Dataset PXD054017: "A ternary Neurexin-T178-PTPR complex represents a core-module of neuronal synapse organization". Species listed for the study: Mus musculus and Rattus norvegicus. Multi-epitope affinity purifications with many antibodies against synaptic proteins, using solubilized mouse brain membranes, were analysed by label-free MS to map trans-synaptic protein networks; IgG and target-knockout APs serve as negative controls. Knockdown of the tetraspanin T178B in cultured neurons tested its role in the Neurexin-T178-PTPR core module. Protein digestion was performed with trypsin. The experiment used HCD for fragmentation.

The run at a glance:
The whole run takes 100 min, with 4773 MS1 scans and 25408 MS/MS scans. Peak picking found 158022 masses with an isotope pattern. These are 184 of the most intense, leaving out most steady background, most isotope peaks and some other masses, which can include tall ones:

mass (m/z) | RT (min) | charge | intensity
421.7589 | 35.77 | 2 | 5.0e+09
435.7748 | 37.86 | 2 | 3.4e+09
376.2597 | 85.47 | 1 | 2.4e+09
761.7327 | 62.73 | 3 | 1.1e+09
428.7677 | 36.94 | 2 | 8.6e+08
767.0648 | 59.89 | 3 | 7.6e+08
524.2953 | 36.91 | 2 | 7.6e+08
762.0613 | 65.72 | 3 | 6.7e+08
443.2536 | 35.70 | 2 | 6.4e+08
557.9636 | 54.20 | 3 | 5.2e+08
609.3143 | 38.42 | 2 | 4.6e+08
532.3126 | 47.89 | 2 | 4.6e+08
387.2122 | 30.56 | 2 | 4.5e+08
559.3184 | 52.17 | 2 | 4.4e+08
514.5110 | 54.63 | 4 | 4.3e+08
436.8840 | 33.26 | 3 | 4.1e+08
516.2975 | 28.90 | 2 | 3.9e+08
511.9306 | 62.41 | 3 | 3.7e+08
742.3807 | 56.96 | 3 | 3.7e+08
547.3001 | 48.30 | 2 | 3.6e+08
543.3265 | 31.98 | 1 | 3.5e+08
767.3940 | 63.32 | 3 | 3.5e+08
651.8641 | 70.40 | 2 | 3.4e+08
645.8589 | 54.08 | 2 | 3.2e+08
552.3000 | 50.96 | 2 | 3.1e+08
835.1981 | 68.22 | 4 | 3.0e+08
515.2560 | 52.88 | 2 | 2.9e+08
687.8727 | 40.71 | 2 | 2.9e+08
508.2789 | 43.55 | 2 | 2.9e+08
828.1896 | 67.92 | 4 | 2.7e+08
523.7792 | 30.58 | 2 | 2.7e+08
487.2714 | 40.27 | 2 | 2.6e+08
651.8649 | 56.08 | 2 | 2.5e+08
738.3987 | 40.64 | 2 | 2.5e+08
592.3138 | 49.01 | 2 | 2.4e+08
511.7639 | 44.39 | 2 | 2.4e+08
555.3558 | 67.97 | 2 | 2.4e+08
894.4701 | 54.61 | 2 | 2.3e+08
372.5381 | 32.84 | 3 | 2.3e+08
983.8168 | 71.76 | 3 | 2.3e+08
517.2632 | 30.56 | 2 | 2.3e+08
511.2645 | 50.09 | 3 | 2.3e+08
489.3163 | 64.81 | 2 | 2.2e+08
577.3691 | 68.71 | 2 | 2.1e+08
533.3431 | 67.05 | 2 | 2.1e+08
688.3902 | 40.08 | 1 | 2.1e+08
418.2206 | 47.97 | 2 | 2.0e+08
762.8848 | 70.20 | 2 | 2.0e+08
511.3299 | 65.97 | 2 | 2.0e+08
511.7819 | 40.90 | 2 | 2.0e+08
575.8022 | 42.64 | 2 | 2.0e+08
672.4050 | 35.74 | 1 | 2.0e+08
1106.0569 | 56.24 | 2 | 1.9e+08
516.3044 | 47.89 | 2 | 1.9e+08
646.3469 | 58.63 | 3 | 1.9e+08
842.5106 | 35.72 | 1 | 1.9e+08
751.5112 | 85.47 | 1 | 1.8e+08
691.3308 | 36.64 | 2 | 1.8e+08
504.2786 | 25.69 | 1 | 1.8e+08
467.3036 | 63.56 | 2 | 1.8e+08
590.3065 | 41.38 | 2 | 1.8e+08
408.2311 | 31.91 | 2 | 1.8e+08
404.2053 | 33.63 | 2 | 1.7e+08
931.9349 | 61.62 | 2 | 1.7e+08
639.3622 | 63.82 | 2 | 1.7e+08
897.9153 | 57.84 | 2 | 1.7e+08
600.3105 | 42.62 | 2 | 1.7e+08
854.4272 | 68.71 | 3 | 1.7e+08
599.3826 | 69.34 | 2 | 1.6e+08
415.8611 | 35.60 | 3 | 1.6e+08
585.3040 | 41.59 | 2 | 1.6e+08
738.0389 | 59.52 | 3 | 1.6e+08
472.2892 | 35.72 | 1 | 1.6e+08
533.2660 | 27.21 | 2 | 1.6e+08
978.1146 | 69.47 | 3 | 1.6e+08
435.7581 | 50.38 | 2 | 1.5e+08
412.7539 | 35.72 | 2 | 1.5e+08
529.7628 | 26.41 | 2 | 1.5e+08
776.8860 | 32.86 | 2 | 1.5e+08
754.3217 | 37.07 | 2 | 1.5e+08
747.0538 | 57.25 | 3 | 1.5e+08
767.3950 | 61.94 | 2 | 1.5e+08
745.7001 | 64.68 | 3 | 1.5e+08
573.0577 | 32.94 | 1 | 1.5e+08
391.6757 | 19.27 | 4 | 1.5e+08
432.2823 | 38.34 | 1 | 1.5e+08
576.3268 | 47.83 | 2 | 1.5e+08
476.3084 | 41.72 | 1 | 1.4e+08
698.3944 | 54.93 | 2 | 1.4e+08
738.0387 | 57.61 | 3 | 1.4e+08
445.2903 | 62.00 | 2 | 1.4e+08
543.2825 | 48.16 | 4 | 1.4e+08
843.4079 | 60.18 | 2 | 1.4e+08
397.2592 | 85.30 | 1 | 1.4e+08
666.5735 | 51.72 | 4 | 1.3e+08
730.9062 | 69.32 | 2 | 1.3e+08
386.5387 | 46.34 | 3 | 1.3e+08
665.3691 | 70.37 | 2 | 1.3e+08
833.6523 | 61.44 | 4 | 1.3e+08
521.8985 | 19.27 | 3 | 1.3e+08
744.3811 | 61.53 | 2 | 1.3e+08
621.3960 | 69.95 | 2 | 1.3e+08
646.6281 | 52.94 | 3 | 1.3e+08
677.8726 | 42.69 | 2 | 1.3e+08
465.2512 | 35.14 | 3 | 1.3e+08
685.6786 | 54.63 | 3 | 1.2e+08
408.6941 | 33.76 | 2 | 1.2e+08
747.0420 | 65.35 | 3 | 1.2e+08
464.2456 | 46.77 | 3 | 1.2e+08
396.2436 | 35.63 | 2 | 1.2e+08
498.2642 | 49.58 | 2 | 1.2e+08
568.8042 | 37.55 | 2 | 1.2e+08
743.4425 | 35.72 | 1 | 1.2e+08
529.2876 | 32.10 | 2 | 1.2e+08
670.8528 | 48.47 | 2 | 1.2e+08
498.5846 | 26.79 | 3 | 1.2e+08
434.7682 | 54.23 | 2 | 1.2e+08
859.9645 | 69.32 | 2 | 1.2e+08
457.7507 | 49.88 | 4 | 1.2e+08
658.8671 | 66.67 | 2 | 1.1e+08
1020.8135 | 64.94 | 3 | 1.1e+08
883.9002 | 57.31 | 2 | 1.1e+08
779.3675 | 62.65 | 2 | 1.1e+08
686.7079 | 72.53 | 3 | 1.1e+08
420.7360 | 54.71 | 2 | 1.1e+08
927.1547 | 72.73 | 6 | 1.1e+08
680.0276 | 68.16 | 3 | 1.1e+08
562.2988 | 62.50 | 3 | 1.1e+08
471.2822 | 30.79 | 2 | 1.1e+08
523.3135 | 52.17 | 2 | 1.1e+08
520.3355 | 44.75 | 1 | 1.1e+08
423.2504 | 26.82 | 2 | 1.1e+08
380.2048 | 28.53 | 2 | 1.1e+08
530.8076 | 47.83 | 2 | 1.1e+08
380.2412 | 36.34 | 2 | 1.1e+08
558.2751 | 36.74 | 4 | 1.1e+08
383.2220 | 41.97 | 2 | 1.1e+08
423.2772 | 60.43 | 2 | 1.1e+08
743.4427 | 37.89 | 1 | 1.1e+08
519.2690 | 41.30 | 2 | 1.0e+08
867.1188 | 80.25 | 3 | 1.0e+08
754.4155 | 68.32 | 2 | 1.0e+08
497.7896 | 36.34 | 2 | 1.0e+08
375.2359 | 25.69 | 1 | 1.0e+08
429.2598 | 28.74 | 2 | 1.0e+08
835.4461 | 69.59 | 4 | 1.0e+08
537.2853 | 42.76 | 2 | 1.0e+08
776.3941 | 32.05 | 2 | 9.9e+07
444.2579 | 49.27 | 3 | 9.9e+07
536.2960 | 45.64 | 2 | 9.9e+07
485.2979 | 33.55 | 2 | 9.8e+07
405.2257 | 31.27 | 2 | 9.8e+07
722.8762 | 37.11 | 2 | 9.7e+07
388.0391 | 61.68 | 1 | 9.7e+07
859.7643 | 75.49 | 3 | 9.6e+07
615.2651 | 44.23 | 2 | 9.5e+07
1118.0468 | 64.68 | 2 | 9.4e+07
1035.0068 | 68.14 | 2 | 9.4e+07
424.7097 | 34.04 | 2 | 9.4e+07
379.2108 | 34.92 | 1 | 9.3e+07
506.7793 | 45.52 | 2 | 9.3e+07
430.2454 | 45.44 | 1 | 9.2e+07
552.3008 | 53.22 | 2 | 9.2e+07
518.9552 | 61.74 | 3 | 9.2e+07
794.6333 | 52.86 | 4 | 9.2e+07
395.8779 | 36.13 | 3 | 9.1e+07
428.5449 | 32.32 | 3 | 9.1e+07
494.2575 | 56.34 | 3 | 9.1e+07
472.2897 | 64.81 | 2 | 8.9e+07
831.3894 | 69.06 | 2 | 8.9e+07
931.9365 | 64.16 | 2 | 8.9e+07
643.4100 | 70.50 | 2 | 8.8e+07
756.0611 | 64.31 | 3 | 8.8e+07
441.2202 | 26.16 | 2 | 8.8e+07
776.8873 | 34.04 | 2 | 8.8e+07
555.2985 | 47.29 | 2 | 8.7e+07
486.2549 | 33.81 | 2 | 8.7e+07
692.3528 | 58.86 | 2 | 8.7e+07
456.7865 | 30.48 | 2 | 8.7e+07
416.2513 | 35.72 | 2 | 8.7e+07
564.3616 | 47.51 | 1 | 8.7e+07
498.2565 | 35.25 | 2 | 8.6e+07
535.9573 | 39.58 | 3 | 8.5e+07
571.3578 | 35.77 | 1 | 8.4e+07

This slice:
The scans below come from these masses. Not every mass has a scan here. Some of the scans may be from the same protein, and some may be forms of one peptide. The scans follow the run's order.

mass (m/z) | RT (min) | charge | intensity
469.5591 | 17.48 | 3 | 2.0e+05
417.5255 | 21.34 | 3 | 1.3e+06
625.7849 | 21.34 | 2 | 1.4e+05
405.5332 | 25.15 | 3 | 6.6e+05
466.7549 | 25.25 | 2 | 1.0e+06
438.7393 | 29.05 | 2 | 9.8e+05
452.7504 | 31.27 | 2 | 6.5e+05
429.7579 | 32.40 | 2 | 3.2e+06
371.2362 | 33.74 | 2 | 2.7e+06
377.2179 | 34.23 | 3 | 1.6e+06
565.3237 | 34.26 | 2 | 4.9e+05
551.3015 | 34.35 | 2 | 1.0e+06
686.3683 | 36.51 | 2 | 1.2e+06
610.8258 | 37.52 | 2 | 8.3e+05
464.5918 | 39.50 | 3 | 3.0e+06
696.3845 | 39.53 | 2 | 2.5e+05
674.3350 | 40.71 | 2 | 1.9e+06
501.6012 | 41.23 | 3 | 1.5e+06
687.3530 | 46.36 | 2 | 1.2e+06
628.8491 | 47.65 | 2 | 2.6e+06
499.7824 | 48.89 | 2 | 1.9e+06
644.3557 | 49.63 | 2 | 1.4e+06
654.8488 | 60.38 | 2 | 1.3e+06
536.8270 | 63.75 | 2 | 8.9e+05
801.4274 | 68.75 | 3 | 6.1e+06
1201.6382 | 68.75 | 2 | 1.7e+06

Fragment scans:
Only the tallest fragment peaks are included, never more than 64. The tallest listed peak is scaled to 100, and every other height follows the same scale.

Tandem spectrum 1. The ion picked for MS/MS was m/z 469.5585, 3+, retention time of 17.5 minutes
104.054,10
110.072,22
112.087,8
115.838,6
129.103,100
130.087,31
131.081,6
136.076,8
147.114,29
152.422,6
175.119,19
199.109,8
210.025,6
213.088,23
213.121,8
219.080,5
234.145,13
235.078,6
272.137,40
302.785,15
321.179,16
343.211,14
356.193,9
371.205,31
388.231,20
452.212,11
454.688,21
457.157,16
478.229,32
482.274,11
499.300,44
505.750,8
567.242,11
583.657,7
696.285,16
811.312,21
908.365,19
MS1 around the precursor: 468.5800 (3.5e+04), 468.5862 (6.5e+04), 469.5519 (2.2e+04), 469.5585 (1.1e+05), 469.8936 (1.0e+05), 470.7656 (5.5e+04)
Explained peaks: 147.114 -> y1, 234.145 -> y2, 321.179 -> y3, 452.212 -> y4, 567.242 -> y5, 696.285 -> y6, 811.312 -> y7, 908.365 -> y8, 454.688 -> y8²⁺, 272.137 -> b2, 371.205 -> b3, 499.300 -> b4, 356.193 -> b6²⁺, 478.229 -> b8²⁺, 129.103 -> y1-H2O, 130.087 -> y1-NH3, 482.274 -> b4-NH3, 343.211 -> a3, 213.088 -> internal-PD, 219.080 -> internal-MS, 457.157 -> internal-PDED, 104.054 -> M immonium, 112.087 -> R-NH3 immonium
First choice: RDVKPDEDMSSK
ID confidence: 0.99
Also possible: none close
Protein: Enhancer trap locus 4 (Etl4, A0A8I6GEH8, Rattus norvegicus)

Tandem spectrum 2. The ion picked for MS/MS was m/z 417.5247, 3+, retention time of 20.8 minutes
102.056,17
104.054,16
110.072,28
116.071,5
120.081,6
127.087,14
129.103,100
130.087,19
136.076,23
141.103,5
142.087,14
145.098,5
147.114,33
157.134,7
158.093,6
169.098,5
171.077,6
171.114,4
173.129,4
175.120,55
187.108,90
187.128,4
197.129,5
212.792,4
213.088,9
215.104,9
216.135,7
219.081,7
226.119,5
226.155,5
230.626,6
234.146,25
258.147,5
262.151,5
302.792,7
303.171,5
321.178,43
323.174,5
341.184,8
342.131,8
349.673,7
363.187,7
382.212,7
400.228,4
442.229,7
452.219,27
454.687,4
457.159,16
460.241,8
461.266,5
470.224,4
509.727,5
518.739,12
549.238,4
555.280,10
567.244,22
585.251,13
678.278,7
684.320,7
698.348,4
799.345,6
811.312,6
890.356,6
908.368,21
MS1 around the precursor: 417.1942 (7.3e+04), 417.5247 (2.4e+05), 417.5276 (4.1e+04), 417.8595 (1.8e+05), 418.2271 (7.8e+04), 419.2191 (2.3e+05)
Against scan 1, the neutral mass is about 156.10 Da lighter. Recurring here: scan 1's y1, y2, y3, y4, y5, y7, y8 and y8²⁺. Shifted by that mass: that scan's b3 to 215.104 (b2 here).
Explained peaks: 147.114 -> y1, 234.146 -> y2, 321.178 -> y3, 452.219 -> y4, 567.244 -> y5, 811.312 -> y7, 908.368 -> y8, 454.687 -> y8²⁺, 518.739 -> y9²⁺, 215.104 -> b2, 555.280 -> b5, 684.320 -> b6, 799.345 -> b7, 129.103 -> y1-H2O, 130.087 -> y1-NH3, 216.135 -> y2-H2O, 303.171 -> y3-H2O, 549.238 -> y5-H2O, 678.278 -> y6-H2O, 890.356 -> y8-H2O, 509.727 -> y9-H2O²⁺, 187.108 -> a2, 213.088 -> internal-PD, 219.081 -> internal-MS, 226.155 -> internal-KP, 341.184 -> internal-KPD, 342.131 -> internal-PDE, 457.159 -> internal-PDED, 470.224 -> internal-KPDE, 102.056 -> E immonium, 104.054 -> M immonium
First choice: DVKPDEDMSSK
ID confidence: 0.99
Also possible: none close
Protein: Enhancer trap locus 4 (Etl4, A0A8I6GEH8, Rattus norvegicus)

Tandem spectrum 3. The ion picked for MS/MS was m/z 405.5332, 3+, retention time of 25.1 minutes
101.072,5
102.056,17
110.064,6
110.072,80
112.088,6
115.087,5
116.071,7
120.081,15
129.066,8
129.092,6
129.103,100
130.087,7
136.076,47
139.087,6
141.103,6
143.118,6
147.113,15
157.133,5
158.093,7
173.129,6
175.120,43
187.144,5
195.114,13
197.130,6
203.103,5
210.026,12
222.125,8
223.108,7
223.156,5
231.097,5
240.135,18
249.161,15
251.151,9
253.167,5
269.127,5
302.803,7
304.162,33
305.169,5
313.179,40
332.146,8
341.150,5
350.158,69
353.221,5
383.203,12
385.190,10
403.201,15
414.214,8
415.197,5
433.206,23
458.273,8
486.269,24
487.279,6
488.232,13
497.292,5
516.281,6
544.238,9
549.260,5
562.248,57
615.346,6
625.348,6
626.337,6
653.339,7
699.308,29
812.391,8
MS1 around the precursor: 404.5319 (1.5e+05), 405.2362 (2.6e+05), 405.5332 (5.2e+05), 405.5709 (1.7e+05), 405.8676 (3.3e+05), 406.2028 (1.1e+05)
Explained peaks: 175.120 -> y1, 304.162 -> y2, 433.206 -> y3, 562.248 -> y4, 699.308 -> y5, 350.158 -> y5²⁺, 812.391 -> y6, 488.232 -> y7²⁺, 240.135 -> b2, 403.201 -> b3, 516.281 -> b4, 653.339 -> b5, 158.093 -> y1-NH3, 415.197 -> y3-H2O, 544.238 -> y4-H2O, 341.150 -> y5-H2O²⁺, 222.125 -> b2-H2O, 223.108 -> b2-NH3, 385.190 -> b3-H2O, 625.348 -> a5, 223.156 -> internal-LH-CO, 251.151 -> internal-LH, 414.214 -> internal-YLH, 101.072 -> Q immonium, 102.056 -> E immonium, 110.072 -> H immonium, 112.088 -> R-NH3 immonium, 136.076 -> Y immonium
First choice: (pyro)-QKYLHEEER
ID confidence: 0.99
Also possible: none close
Protein: Enhancer trap locus 4 (Etl4, A0A8I6GEH8, Rattus norvegicus)

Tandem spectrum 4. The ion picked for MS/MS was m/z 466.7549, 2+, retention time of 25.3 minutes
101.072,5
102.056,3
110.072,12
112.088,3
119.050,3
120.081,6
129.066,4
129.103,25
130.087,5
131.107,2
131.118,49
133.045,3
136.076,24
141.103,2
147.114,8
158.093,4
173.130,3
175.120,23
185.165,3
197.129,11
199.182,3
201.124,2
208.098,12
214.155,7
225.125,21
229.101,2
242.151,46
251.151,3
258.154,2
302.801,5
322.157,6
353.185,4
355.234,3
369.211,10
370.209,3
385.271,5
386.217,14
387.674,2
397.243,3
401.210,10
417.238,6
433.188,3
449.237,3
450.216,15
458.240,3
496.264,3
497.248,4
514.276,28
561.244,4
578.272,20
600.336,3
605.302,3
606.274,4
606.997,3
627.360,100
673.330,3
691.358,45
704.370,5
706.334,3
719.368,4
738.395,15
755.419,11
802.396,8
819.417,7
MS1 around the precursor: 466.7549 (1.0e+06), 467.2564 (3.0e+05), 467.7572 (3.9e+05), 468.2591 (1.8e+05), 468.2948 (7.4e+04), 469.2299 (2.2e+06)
Explained peaks: 175.120 -> y1, 322.157 -> y2, 450.216 -> y3, 578.272 -> y4, 691.358 -> y5, 819.417 -> y6, 242.151 -> b2, 355.234 -> b3, 158.093 -> y1-NH3, 386.217 -> y3-CH4SO, 433.188 -> y3-NH3, 514.276 -> y4-CH4SO, 561.244 -> y4-NH3, 627.360 -> y5-CH4SO, 755.419 -> y6-CH4SO, 802.396 -> y6-NH3, 225.125 -> b2-NH3, 214.155 -> a2, 458.240 -> precursor-NH3²⁺, 370.209 -> internal-QLQ, 101.072 -> Q immonium, 112.088 -> R-NH3 immonium
First choice: LQLQQM(ox)R
ID confidence: 0.99
Also possible: none close
Protein: Enhancer trap locus 4 (Etl4, A0A8I6GEH8, Rattus norvegicus)

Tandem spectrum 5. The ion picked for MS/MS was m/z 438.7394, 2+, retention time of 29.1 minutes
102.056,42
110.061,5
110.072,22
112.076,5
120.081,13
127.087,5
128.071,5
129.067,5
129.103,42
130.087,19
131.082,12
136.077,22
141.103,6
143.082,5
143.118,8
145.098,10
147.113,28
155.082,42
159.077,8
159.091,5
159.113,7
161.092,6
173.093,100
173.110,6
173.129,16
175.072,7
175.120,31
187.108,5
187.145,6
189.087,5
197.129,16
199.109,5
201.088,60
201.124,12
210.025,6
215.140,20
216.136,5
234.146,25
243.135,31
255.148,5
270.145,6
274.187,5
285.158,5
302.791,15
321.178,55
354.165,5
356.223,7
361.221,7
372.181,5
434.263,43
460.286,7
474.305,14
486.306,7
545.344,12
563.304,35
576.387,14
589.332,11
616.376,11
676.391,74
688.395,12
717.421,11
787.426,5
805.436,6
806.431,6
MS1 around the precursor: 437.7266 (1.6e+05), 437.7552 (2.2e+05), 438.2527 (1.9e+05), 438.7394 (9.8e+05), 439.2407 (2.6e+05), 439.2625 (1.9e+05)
Explained peaks: 147.113 -> y1, 234.146 -> y2, 321.178 -> y3, 434.263 -> y4, 563.304 -> y5, 676.391 -> y6, 805.436 -> y7, 201.088 -> b2, 129.103 -> y1-H2O, 130.087 -> y1-NH3, 216.136 -> y2-H2O, 787.426 -> y7-H2O, 173.093 -> a2, 173.129 -> internal-IS-CO, 175.072 -> internal-SS, 201.124 -> internal-IS, 215.140 -> internal-EL-CO, 243.135 -> internal-EL, 354.165 -> internal-ELE-H2O, 372.181 -> internal-ELE, 102.056 -> E immonium
First choice: AELEISSK
ID confidence: 0.99
Also possible: none close
Protein: Enhancer trap locus 4 (Etl4, A0A8I6GEH8, Rattus norvegicus)

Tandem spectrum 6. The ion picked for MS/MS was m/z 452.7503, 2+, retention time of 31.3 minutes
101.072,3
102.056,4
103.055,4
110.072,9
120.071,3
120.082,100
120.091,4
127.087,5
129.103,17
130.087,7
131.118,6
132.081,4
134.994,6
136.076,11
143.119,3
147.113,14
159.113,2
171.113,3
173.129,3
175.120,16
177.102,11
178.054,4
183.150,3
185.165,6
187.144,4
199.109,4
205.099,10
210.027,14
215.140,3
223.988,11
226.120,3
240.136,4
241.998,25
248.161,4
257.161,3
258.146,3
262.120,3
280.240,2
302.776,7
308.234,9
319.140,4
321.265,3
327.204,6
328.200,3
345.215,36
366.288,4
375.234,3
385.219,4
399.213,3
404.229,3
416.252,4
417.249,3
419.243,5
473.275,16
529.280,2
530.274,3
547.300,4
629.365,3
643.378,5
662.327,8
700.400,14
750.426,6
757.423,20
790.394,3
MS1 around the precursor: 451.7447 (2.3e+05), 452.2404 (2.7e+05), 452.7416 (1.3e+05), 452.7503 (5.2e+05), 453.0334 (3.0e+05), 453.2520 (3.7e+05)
Explained peaks: 147.113 -> y1, 248.161 -> y2, 345.215 -> y3, 416.252 -> y4, 473.275 -> y5, 643.378 -> y7, 700.400 -> y8, 757.423 -> y9, 205.099 -> b2, 262.120 -> b3, 319.140 -> b4, 129.103 -> y1-H2O, 130.087 -> y1-NH3, 327.204 -> y3-H2O, 177.102 -> a2, 143.119 -> internal-GI-CO, 171.113 -> internal-GI, 199.109 -> internal-PT, 226.120 -> internal-GAP, 120.082 -> F immonium
First choice: FGGGIGAPTK
ID confidence: 0.99
Also possible: none close
Protein: WD repeat domain 17 (Wdr17, A0A8I6A820, Rattus norvegicus)

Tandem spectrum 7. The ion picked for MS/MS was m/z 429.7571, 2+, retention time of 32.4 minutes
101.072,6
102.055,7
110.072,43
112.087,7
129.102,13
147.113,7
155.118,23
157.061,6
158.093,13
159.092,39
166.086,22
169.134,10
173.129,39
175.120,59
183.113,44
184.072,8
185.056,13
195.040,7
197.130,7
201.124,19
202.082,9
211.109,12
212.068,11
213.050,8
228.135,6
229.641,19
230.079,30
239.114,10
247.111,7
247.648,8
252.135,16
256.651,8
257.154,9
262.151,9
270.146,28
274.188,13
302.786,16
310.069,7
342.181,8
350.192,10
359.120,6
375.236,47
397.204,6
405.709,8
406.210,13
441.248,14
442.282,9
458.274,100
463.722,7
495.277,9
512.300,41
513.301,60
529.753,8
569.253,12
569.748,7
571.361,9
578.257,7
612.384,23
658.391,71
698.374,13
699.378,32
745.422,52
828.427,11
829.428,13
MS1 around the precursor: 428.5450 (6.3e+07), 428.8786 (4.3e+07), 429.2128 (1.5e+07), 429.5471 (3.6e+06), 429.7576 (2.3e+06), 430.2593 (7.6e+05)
Explained peaks: 175.120 -> y1, 262.151 -> y2, 458.274 -> y4, 229.641 -> y4²⁺, 571.361 -> y5, 658.391 -> y6, 745.422 -> y7, 201.124 -> b2, 158.093 -> y1-NH3, 441.248 -> y4-NH3, 183.113 -> b2-H2O, 270.146 -> b3-H2O, 173.129 -> a2, 112.087 -> R-NH3 immonium
First choice: LSSLPVSR
ID confidence: 0.99
Also possible: none close
Protein: Enhancer trap locus 4 (Etl4, A0A8I6GEH8, Rattus norvegicus)

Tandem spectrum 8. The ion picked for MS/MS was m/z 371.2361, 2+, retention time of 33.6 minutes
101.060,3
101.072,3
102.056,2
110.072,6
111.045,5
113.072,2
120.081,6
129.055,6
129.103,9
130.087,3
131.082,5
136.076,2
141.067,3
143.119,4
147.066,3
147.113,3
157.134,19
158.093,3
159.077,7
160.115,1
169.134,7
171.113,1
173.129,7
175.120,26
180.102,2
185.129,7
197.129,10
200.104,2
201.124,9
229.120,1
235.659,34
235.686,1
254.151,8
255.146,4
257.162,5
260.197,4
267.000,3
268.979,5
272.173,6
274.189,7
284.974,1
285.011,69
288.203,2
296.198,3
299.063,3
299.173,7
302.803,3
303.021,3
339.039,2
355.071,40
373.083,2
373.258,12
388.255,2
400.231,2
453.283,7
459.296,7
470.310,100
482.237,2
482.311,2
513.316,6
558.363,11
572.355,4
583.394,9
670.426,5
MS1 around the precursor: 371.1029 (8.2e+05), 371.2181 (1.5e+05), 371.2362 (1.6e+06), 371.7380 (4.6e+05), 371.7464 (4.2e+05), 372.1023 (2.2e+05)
Explained peaks: 175.120 -> y1, 274.189 -> y2, 373.258 -> y3, 470.310 -> y4, 235.659 -> y4²⁺, 583.394 -> y5, 670.426 -> y6, 159.077 -> b2, 158.093 -> y1-NH3, 257.162 -> y2-NH3, 453.283 -> y4-NH3, 141.067 -> b2-H2O, 254.151 -> b3-H2O, 131.082 -> a2, 169.134 -> internal-PV-CO, 173.129 -> internal-SL-CO, 197.129 -> internal-PV, 201.124 -> internal-SL, 296.198 -> internal-PVV
First choice: ASLPVVR
ID confidence: 0.99
Also possible: none close
Protein: Enhancer trap locus 4 (Etl4, A0A8I6GEH8, Rattus norvegicus)

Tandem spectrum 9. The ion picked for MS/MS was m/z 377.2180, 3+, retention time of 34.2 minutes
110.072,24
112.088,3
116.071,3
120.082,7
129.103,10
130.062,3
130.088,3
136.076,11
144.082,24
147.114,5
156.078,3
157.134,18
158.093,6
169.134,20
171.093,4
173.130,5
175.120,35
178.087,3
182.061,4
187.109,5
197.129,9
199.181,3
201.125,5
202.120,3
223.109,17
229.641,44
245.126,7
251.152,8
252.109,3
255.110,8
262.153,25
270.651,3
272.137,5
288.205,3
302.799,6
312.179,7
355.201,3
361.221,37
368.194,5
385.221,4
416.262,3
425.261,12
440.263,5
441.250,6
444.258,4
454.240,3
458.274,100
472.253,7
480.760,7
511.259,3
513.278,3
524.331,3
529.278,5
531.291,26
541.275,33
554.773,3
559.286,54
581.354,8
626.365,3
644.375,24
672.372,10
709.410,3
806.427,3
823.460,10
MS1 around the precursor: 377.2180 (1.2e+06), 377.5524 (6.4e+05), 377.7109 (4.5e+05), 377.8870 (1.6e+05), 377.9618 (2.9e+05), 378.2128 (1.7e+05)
Compared with scan 7, the neutral mass is about 271.13 Da heavier. The peaks in common include scan 7's y1, y2, y4 and y4²⁺. Shifted by that mass: that scan's b2 to 472.253 (b4 here).
Explained peaks: 175.120 -> y1, 262.153 -> y2, 361.221 -> y3, 458.274 -> y4, 229.641 -> y4²⁺, 272.137 -> b2, 385.221 -> b3, 472.253 -> b4, 559.286 -> b5, 672.372 -> b6, 158.093 -> y1-NH3, 245.126 -> y2-NH3, 440.263 -> y4-H2O, 441.250 -> y4-NH3, 255.110 -> b2-NH3, 368.194 -> b3-NH3, 454.240 -> b4-H2O, 541.275 -> b5-H2O, 444.258 -> a4, 531.291 -> a5, 644.375 -> a6, 169.134 -> internal-PV-CO, 173.130 -> internal-LS-CO, 187.109 -> internal-VS, 197.129 -> internal-PV, 201.125 -> internal-LS, 112.088 -> R-NH3 immonium
First choice: DRLSSLPVSR
ID confidence: 0.99
Also possible: none close
Protein: Enhancer trap locus 4 (Etl4, A0A8I6GEH8, Rattus norvegicus)
Likely interfering peptide: ALSYLHNQGVIHR, charge 4, m/z 377.71; its peaks: 312.179 -> y2, 425.261 -> y3, 524.331 -> y4, 581.354 -> y5, 709.410 -> y6, 823.460 -> y7

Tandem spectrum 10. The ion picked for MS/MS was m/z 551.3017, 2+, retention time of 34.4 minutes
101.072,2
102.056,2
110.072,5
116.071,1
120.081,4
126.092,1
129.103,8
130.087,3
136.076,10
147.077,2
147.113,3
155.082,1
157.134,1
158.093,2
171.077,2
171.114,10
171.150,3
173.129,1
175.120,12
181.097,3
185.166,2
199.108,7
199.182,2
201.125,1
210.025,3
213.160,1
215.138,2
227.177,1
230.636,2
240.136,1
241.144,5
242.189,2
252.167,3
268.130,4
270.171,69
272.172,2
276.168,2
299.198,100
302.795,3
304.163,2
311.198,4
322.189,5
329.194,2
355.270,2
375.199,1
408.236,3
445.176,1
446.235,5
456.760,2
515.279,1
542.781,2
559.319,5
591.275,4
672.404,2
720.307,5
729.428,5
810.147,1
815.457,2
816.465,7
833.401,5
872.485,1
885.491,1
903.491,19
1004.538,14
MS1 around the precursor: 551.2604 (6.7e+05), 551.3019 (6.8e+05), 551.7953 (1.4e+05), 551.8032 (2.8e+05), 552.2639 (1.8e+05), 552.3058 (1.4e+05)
Explained peaks: none
First choice: not identified

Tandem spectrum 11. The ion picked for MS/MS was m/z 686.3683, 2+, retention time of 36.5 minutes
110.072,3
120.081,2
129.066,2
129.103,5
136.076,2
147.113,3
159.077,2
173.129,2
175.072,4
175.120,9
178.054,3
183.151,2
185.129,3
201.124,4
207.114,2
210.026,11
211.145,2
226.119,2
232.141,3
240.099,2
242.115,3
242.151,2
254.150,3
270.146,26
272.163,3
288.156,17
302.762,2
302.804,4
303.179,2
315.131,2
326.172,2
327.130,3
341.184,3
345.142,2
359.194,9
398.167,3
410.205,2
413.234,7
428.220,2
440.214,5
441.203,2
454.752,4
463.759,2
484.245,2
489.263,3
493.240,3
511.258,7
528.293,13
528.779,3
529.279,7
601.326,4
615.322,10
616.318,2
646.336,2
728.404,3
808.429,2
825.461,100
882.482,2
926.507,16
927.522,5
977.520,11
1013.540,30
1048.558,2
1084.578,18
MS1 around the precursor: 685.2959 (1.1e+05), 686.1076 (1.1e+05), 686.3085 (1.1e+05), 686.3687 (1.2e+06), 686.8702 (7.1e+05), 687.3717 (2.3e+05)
Explained peaks: 175.120 -> y1, 232.141 -> y2, 303.179 -> y3, 528.293 -> y5, 615.322 -> y6, 728.404 -> y7, 825.461 -> y8, 413.234 -> y8²⁺, 926.507 -> y9, 463.759 -> y9²⁺, 1013.540 -> y10, 1084.578 -> y11, 175.072 -> b2, 288.156 -> b3, 359.194 -> b4, 808.429 -> y8-NH3, 454.752 -> y9-H2O²⁺, 270.146 -> b3-H2O, 341.184 -> b4-H2O, 428.220 -> b5-H2O, 129.066 -> internal-AG, 159.077 -> internal-AS, 173.129 -> internal-SI-CO, 183.151 -> internal-PL-CO, 185.129 -> internal-IA, 201.124 -> internal-SI, 211.145 -> internal-PL, 226.119 -> internal-PQ, 254.150 -> internal-SIA-H2O, 272.163 -> internal-SIA
First choice: SSIASTPLSPQAGR
ID confidence: 0.99
Also possible: none close
Protein: Enhancer trap locus 4 (Etl4, A0A8I6GEH8, Rattus norvegicus)

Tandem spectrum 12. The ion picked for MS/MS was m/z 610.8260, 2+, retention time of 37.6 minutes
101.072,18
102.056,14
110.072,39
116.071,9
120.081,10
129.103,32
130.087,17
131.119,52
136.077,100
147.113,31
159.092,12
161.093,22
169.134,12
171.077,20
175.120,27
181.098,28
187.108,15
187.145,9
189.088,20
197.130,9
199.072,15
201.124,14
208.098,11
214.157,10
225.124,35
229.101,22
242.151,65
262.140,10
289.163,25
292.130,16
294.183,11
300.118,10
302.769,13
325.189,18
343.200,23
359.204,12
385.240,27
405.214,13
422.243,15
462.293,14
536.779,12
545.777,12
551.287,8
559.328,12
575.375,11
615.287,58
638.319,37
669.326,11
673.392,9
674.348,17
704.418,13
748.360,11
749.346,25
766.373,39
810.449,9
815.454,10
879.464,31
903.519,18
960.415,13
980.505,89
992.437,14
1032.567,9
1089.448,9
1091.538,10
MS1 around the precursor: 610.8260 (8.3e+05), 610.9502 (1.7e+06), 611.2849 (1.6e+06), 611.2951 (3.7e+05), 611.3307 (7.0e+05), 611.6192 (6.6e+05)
Explained peaks: 147.113 -> y1, 462.293 -> y4, 575.375 -> y5, 704.418 -> y6, 903.519 -> y8, 1032.567 -> y9, 189.088 -> b2, 129.103 -> y1-H2O, 130.087 -> y1-NH3, 815.454 -> y7-NH3, 551.287 -> y10-H2O²⁺, 171.077 -> b2-H2O, 300.118 -> b3-H2O, 161.093 -> a2, 101.072 -> Q immonium, 102.056 -> E immonium
First choice: TSEAQELTTIK
ID confidence: 0.90
Also possible: none close
Protein: WD repeat domain 17 (Wdr17, A0A8I6A820, Rattus norvegicus)

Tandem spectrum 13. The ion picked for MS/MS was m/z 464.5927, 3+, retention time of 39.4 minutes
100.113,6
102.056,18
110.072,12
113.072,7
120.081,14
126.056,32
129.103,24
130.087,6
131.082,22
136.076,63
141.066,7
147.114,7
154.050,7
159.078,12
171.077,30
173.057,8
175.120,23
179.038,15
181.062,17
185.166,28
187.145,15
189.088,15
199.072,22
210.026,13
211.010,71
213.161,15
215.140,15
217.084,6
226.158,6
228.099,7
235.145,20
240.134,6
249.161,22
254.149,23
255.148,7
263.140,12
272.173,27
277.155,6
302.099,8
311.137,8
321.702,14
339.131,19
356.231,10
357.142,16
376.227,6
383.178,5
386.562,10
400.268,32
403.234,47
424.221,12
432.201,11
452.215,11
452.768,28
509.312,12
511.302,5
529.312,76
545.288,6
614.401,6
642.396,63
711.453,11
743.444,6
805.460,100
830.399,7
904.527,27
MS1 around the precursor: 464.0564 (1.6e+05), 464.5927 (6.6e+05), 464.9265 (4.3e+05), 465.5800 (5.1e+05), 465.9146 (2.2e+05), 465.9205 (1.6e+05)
Explained peaks: 175.120 -> y1, 272.173 -> y2, 400.268 -> y3, 529.312 -> y4, 642.396 -> y5, 321.702 -> y5²⁺, 805.460 -> y6, 403.234 -> y6²⁺, 904.527 -> y7, 452.768 -> y7²⁺, 509.312 -> y8²⁺, 217.084 -> b2, 255.148 -> y2-NH3, 511.302 -> y4-H2O, 199.072 -> b2-H2O, 357.142 -> b4-H2O, 102.056 -> a1, 189.088 -> a2, 131.082 -> internal-GT-CO, 141.066 -> internal-GT-H2O, 159.078 -> internal-GT, 185.166 -> internal-LV-CO, 187.145 -> internal-TL-CO, 213.161 -> internal-LV, 215.140 -> internal-TL, 226.158 -> internal-KP, 235.145 -> internal-VY-CO, 249.161 -> internal-YI-CO, 263.140 -> internal-VY, 277.155 -> internal-YI, 376.227 -> internal-LVY, 136.076 -> Y immonium
First choice: ESGTLVYIEKPR
ID confidence: 0.99
Also possible: none close
Protein: Enhancer trap locus 4 (Etl4, A0A8I6GEH8, Rattus norvegicus)

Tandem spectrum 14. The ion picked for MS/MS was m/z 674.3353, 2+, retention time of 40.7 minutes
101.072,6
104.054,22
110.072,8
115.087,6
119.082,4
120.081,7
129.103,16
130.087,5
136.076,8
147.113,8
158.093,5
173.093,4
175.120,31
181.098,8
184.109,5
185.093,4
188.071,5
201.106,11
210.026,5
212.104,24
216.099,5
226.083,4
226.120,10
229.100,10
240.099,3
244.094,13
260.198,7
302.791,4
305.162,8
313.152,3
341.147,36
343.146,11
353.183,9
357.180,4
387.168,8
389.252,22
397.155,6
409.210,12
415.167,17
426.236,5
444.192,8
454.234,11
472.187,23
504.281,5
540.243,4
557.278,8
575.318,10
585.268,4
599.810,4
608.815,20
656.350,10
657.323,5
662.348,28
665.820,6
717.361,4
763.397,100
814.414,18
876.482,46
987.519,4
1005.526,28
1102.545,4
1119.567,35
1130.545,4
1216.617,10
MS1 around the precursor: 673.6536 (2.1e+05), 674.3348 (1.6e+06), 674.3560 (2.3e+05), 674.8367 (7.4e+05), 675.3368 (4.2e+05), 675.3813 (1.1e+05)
Explained peaks: 175.120 -> y1, 389.252 -> y3, 504.281 -> y4, 575.318 -> y5, 662.348 -> y6, 763.397 -> y7, 876.482 -> y8, 1005.526 -> y9, 1119.567 -> y10, 1216.617 -> y11, 608.815 -> y11²⁺, 229.100 -> b2, 343.146 -> b3, 472.187 -> b4, 585.268 -> b5, 158.093 -> y1-NH3, 987.519 -> y9-H2O, 1102.545 -> y10-NH3, 599.810 -> y11-H2O²⁺, 201.106 -> a2, 444.192 -> a4, 557.278 -> a5, 665.820 -> precursor-NH3²⁺, 184.109 -> internal-PN-CO, 212.104 -> internal-PN, 216.099 -> internal-NE-CO, 226.083 -> internal-NE-H2O, 244.094 -> internal-NE, 341.147 -> internal-PNE, 357.180 -> internal-NEI, 454.234 -> internal-PNEI, 104.054 -> M immonium
First choice: MPNEITSADTIR
ID confidence: 0.99
Also possible: none close
Protein: Enhancer trap locus 4 (Etl4, A0A8I6GEH8, Rattus norvegicus)

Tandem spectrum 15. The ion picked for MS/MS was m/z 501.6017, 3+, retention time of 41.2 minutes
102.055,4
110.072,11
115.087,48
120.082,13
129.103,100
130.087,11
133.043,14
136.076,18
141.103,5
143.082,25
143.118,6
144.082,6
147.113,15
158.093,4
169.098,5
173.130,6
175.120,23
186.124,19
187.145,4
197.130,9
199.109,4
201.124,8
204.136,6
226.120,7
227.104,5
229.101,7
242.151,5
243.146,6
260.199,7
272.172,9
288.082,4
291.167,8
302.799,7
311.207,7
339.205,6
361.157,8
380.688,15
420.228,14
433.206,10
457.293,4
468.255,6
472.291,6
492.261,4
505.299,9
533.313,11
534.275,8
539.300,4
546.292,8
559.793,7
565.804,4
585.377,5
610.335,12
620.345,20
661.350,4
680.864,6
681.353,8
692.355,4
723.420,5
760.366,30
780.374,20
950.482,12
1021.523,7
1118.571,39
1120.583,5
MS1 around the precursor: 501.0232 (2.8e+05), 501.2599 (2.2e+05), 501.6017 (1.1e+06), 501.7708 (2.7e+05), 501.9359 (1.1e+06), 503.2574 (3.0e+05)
Explained peaks: 147.113 -> y1, 260.199 -> y2, 420.228 -> y3, 533.313 -> y4, 620.345 -> y5, 780.374 -> y6, 950.482 -> y8, 1021.523 -> y9, 1118.571 -> y10, 559.793 -> y10²⁺, 680.864 -> y13²⁺, 143.082 -> b2, 610.335 -> b8, 723.420 -> b9, 129.103 -> y1-H2O, 130.087 -> y1-NH3, 115.087 -> a2, 226.120 -> internal-PAG, 242.151 -> internal-AGL, 243.146 -> internal-GGK, 339.205 -> internal-PAGL, 361.157 -> internal-LC(cam)S, 133.043 -> C(cam) immonium
First choice: AAGGKPAGLC(cam)SLC(cam)LK
ID confidence: 0.99
Also possible: none close
Protein: SRC kinase signaling inhibitor 1 (Srcin1, A0ABK0LET3, Rattus norvegicus)

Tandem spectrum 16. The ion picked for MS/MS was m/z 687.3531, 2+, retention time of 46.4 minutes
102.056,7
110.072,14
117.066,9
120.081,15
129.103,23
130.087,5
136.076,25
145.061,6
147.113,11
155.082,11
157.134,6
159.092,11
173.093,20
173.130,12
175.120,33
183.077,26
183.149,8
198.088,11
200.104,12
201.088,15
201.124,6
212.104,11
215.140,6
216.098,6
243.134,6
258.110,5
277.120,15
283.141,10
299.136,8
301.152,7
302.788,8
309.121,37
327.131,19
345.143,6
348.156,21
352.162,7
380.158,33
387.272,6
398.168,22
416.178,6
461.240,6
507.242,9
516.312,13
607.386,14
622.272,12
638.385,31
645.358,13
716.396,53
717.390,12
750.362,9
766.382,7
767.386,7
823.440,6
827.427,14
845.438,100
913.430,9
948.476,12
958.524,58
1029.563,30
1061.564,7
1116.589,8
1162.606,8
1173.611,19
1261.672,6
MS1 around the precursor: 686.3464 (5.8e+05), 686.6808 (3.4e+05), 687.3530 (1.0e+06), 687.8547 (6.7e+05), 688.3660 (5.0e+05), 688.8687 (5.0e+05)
Explained peaks: 175.120 -> y1, 387.272 -> y3, 516.312 -> y4, 645.358 -> y5, 716.396 -> y6, 845.438 -> y7, 958.524 -> y8, 1029.563 -> y9, 1116.589 -> y10, 1173.611 -> y11, 201.088 -> b2, 258.110 -> b3, 345.143 -> b4, 416.178 -> b5, 827.427 -> y7-H2O, 183.077 -> b2-H2O, 327.131 -> b4-H2O, 398.168 -> b5-H2O, 102.056 -> a1, 173.093 -> a2, 117.066 -> internal-GS-CO, 145.061 -> internal-GS, 198.088 -> internal-AGS-H2O, 215.140 -> internal-IE-CO, 216.098 -> internal-AGS, 243.134 -> internal-IE
First choice: EAGSAIEAEELVR
ID confidence: 0.99
Also possible: none close
Protein: Chondroitin sulfate proteoglycan 5 (Cspg5, Q9ERQ6, Rattus norvegicus)

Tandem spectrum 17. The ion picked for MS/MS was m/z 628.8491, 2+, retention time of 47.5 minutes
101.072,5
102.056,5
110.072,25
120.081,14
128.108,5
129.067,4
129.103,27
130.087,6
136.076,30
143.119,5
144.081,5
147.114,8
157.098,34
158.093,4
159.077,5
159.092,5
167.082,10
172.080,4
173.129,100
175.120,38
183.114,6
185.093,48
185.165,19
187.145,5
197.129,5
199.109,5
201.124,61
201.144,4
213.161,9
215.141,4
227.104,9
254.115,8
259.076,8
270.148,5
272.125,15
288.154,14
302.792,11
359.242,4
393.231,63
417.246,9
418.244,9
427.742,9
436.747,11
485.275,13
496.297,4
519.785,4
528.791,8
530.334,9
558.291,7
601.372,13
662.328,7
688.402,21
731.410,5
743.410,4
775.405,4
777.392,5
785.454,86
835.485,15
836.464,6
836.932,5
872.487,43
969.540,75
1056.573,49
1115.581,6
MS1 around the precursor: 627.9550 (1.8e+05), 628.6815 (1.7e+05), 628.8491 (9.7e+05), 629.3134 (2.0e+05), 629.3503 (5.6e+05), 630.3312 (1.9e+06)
Explained peaks: 175.120 -> y1, 417.246 -> y3, 530.334 -> y4, 601.372 -> y5, 688.402 -> y6, 785.454 -> y7, 393.231 -> y7²⁺, 872.487 -> y8, 436.747 -> y8²⁺, 969.540 -> y9, 485.275 -> y9²⁺, 1056.573 -> y10, 528.791 -> y10²⁺, 201.124 -> b2, 288.154 -> b3, 158.093 -> y1-NH3, 427.742 -> y8-H2O²⁺, 519.785 -> y10-H2O²⁺, 183.114 -> b2-H2O, 270.148 -> b3-H2O, 173.129 -> a2, 157.098 -> internal-SP-CO, 159.077 -> internal-SA, 167.082 -> internal-SP-H2O, 185.093 -> internal-SP, 254.115 -> internal-SPS-H2O, 272.125 -> internal-SPS, 102.056 -> E immonium
First choice: SISPSPSAILER
ID confidence: 0.99
Also possible: none close
Protein: Enhancer trap locus 4 (Etl4, A0A8I6GEH8, Rattus norvegicus)

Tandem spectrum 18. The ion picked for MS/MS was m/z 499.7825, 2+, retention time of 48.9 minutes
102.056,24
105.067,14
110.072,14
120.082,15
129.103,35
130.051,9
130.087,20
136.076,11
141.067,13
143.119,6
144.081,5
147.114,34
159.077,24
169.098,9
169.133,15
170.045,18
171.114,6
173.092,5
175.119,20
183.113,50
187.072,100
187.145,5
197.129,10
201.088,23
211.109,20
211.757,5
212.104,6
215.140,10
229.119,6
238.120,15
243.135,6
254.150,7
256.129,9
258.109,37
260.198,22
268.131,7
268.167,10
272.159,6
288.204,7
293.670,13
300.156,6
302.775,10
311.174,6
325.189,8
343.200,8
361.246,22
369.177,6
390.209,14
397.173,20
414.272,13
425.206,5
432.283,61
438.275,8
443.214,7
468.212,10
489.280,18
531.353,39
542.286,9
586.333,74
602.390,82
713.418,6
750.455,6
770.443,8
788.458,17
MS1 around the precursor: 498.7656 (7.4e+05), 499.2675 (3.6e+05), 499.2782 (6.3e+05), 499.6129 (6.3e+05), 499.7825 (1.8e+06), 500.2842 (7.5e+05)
Explained peaks: 147.114 -> y1, 260.198 -> y2, 361.246 -> y3, 432.283 -> y4, 531.353 -> y5, 602.390 -> y6, 788.458 -> y8, 211.109 -> b2, 268.131 -> b3, 397.173 -> b4, 468.212 -> b5, 129.103 -> y1-H2O, 130.087 -> y1-NH3, 414.272 -> y4-H2O, 713.418 -> y7-H2O, 770.443 -> y8-H2O, 183.113 -> a2, 369.177 -> a4, 258.109 -> internal-GEA, 300.156 -> internal-EAV, 343.200 -> internal-AVAT, 102.056 -> E immonium
First choice: (pyro)-QVGEAVATLK
ID confidence: 0.99
Also possible: none close
Protein: Enhancer trap locus 4 (Etl4, A0A8I6GEH8, Rattus norvegicus)

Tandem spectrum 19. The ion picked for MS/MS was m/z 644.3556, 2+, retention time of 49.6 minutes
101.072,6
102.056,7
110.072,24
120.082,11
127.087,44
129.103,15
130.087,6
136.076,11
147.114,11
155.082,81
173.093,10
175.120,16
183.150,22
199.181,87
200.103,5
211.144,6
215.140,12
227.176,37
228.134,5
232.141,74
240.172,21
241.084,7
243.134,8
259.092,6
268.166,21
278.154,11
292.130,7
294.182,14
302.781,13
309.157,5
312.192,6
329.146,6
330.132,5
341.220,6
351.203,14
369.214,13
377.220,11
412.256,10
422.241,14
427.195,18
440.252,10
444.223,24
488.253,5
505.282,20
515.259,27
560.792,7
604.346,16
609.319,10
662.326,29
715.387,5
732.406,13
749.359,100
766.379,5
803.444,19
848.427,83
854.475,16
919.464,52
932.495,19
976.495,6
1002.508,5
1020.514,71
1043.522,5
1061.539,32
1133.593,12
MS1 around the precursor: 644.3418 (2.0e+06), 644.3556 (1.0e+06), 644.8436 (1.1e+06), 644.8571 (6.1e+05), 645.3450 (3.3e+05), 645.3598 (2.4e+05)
Explained peaks: 147.114 -> y1, 278.154 -> y2, 505.282 -> y4, 604.346 -> y5, 732.406 -> y6, 803.444 -> y7, 932.495 -> y8, 1061.539 -> y9, 227.176 -> b2, 129.103 -> y1-H2O, 130.087 -> y1-NH3, 488.253 -> y4-NH3, 715.387 -> y6-NH3, 1043.522 -> y9-H2O, 199.181 -> a2, 329.146 -> internal-EAQ, 330.132 -> internal-EEA, 101.072 -> Q immonium, 102.056 -> E immonium
First choice: LLEEAQVNIMK
ID confidence: 0.99
Also possible: none close
Protein: Enhancer trap locus 4 (Etl4, A0A8I6GEH8, Rattus norvegicus)
Likely interfering peptide: GPITAVSFAPDGR, charge 2, m/z 644.34; its peaks: 155.082 -> b2, 175.120 -> y1, 232.141 -> y2, 268.166 -> b3, 369.214 -> b4, 440.252 -> b5, 444.223 -> y4, 515.259 -> y5, 662.326 -> y6, 749.359 -> y7, 848.427 -> y8, 919.464 -> y9, 1020.514 -> y10, 1133.593 -> y11

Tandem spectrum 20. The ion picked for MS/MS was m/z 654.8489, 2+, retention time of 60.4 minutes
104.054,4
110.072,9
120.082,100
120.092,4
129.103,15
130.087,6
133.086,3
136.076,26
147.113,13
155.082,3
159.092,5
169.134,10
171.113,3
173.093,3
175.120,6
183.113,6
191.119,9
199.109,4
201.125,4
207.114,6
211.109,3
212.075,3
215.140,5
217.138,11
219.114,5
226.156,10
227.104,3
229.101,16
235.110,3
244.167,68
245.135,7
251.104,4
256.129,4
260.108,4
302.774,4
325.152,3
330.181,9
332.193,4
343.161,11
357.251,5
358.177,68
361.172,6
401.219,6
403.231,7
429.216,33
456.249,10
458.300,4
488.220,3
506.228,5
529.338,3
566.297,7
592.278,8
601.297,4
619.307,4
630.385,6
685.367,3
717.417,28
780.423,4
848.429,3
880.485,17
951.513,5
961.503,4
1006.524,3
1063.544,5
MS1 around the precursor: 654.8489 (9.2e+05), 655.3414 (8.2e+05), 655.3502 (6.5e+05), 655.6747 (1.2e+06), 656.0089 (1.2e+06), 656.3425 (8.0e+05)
Explained peaks: 147.113 -> y1, 244.167 -> y2, 357.251 -> y3, 458.300 -> y4, 529.338 -> y5, 630.385 -> y6, 717.417 -> y7, 880.485 -> y8, 951.513 -> y9, 211.109 -> b2, 358.177 -> b3, 429.216 -> b4, 592.278 -> b5, 129.103 -> y1-H2O, 130.087 -> y1-NH3, 226.156 -> y2-H2O, 183.113 -> a2, 330.181 -> a3, 401.219 -> a4, 155.082 -> internal-TA-H2O, 173.093 -> internal-TA, 191.119 -> internal-FA-CO, 207.114 -> internal-AY-CO, 215.140 -> internal-TI, 219.114 -> internal-FA, 235.110 -> internal-AY, 251.104 -> internal-YS, 361.172 -> internal-STAT, 120.082 -> F immonium, 136.076 -> Y immonium
First choice: (pyro)-QVFAYSTATIPK
ID confidence: 0.99
Also possible: none close
Protein: Enhancer trap locus 4 (Etl4, A0A8I6GEH8, Rattus norvegicus)

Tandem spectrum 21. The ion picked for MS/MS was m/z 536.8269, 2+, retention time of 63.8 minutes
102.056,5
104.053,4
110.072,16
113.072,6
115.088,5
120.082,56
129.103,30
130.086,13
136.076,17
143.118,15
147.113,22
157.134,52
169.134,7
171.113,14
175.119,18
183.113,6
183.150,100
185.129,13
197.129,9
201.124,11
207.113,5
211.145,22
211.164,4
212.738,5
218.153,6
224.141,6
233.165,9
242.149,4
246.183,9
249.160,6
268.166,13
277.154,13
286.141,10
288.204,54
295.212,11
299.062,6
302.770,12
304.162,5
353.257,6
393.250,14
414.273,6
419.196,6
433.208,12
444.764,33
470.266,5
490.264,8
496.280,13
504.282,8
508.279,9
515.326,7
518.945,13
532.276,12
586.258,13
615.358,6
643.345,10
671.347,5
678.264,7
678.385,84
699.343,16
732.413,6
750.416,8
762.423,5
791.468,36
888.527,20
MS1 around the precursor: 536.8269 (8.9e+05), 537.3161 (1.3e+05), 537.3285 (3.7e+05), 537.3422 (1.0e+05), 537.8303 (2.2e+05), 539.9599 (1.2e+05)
Explained peaks: 147.113 -> y1, 246.183 -> y2, 393.250 -> y3, 508.279 -> y4, 678.385 -> y6, 791.468 -> y7, 888.527 -> y8, 444.764 -> y8²⁺, 185.129 -> b2, 129.103 -> y1-H2O, 130.086 -> y1-NH3, 490.264 -> y4-H2O, 157.134 -> a2, 268.166 -> internal-PIG, 286.141 -> internal-GID, 433.208 -> internal-GIDF, 496.280 -> internal-PIGID, 643.345 -> internal-PIGIDF, 120.082 -> F immonium
First choice: ALPIGIDFVK
ID confidence: 0.99
Also possible: none close
Protein: WD repeat domain 17 (Wdr17, A0A8I6A820, Rattus norvegicus)

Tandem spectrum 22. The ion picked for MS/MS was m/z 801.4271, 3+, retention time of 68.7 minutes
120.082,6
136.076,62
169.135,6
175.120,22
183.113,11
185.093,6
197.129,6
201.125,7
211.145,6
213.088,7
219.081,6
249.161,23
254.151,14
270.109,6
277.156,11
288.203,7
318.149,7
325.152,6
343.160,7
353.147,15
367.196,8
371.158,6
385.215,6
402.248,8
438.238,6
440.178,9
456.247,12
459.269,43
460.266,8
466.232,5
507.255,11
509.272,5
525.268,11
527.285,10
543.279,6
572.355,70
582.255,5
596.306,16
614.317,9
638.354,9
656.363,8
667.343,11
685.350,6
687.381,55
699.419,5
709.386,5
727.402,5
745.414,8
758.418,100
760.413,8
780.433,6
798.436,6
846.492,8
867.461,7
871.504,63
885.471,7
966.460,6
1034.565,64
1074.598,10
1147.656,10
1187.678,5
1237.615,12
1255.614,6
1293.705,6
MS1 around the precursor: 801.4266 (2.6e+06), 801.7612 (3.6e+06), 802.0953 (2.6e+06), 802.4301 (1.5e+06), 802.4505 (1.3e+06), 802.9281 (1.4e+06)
Explained peaks: 175.120 -> y1, 288.203 -> y2, 402.248 -> y3, 459.269 -> y4, 572.355 -> y5, 687.381 -> y6, 758.418 -> y7, 871.504 -> y8, 1034.565 -> y9, 1147.656 -> y10, 201.125 -> b2, 456.247 -> b5, 543.279 -> b6, 656.363 -> b7, 727.402 -> b8, 798.436 -> b9, 885.471 -> b10, 1255.614 -> b14, 509.272 -> y9-NH3²⁺, 183.113 -> b2-H2O, 254.151 -> b3-H2O, 438.238 -> b5-H2O, 525.268 -> b6-H2O, 638.354 -> b7-H2O, 709.386 -> b8-H2O, 780.433 -> b9-H2O, 867.461 -> b10-H2O, 1237.615 -> b14-H2O, 185.093 -> internal-PS, 213.088 -> internal-PD, 249.161 -> internal-LY-CO, 270.109 -> internal-PDG, 277.156 -> internal-LY, 343.160 -> internal-SAPS, 371.158 -> internal-ASPD, 527.285 -> internal-PSSLAA, 136.076 -> Y immonium
First choice: LSAPSSLAASPDGTLYIADLGNIR
ID confidence: 0.99
Also possible: none close
Protein: Teneurin transmembrane protein 3 (Tenm3, A0ABK0M886, Rattus norvegicus)

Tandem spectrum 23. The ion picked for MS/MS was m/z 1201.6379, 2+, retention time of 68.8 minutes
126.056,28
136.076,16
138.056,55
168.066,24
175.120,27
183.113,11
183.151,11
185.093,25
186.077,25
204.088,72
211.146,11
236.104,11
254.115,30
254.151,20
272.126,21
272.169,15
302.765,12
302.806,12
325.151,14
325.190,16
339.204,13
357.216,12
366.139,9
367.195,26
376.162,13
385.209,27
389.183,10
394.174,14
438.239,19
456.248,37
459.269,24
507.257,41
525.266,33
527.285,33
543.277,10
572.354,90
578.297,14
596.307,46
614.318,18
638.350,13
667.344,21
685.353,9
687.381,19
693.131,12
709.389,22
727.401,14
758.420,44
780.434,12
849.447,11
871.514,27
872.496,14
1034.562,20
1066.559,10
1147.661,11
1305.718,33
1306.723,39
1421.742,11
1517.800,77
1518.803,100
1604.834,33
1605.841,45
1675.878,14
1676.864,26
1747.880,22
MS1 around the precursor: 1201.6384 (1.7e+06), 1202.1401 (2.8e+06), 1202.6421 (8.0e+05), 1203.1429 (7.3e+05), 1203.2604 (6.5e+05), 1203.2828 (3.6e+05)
The same neutral mass as scan 22, in a different charge state and at about the same time. Shared peaks include that scan's b8, y1, y4, y5, y6, y7, y9 and y10.
Explained peaks: 175.120 -> y1, 459.269 -> y4, 572.354 -> y5, 687.381 -> y6, 758.420 -> y7, 1034.562 -> y9, 1147.661 -> y10, 1305.718 -> y12, 1517.800 -> y14, 1604.834 -> y15, 1675.878 -> y16, 456.248 -> b5, 543.277 -> b6, 727.401 -> b8, 183.113 -> b2-H2O, 254.151 -> b3-H2O, 438.239 -> b5-H2O, 525.266 -> b6-H2O, 638.350 -> b7-H2O, 709.389 -> b8-H2O, 780.434 -> b9-H2O, 254.115 -> internal-PSS-H2O, 272.126 -> internal-PSS, 385.209 -> internal-PSSL, 527.285 -> internal-PSSLAA, 136.076 -> Y immonium, 1306.723 -> y12 iso1, 1518.803 -> y14 iso1, 1605.841 -> y15 iso1
First choice: LSAPSSLAASPDGTLYIADLGNIR
ID confidence: 0.98
Also possible: none close
Protein: Teneurin transmembrane protein 3 (Tenm3, A0ABK0M886, Rattus norvegicus)

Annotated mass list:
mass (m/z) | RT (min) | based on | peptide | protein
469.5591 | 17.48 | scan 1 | RDVKPDEDMSSK | Etl4
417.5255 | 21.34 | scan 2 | DVKPDEDMSSK | Etl4
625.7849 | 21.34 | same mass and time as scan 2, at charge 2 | DVKPDEDMSSK | Etl4
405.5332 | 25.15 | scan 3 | (pyro)-QKYLHEEER | Etl4
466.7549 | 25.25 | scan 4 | LQLQQM(ox)R | Etl4
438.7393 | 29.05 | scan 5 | AELEISSK | Etl4
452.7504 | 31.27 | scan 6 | FGGGIGAPTK | Wdr17
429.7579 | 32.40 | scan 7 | LSSLPVSR | Etl4
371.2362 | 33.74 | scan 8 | ASLPVVR | Etl4
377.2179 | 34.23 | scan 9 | DRLSSLPVSR | Etl4
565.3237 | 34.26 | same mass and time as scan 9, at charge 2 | DRLSSLPVSR | Etl4
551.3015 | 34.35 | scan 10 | no label | -
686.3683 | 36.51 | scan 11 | SSIASTPLSPQAGR | Etl4
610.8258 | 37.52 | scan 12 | TSEAQELTTIK | Wdr17
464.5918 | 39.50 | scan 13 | ESGTLVYIEKPR | Etl4
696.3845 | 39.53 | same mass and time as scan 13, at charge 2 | ESGTLVYIEKPR | Etl4
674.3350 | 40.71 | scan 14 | MPNEITSADTIR | Etl4
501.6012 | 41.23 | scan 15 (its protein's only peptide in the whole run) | AAGGKPAGLC(cam)SLC(cam)LK | Srcin1 (rests on one peptide)
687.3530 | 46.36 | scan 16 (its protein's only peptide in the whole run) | EAGSAIEAEELVR | Cspg5 (rests on one peptide)
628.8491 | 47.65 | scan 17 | SISPSPSAILER | Etl4
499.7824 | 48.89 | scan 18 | (pyro)-QVGEAVATLK | Etl4
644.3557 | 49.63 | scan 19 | LLEEAQVNIMK | Etl4
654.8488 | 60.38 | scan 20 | (pyro)-QVFAYSTATIPK | Etl4
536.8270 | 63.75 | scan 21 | ALPIGIDFVK | Wdr17
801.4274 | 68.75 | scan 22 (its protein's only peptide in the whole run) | LSAPSSLAASPDGTLYIADLGNIR | Tenm3 (rests on one peptide)
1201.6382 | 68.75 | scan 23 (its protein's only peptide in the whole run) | LSAPSSLAASPDGTLYIADLGNIR | Tenm3 (rests on one peptide)

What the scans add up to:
- Scans 1, 2, 3, 4, 5, 7, 8, 9, 11, 13, 14, 17, 18, 19 and 20: 15 peptides of Enhancer trap locus 4 (Etl4, A0A8I6GEH8, Rattus norvegicus). These scans cover residues 220-226, 252-263, 401-434, 566-577, 596-607, 710-716, 733-740, 764-772, 812-821, 1044-1054 and 1882-1895 of its 1992 residues.
- Scans 6, 12 and 21: 3 peptides of WD repeat domain 17 (Wdr17, A0A8I6A820, Rattus norvegicus). These scans cover residues 792-802, 806-815 and 1111-1120 of its 1322 residues.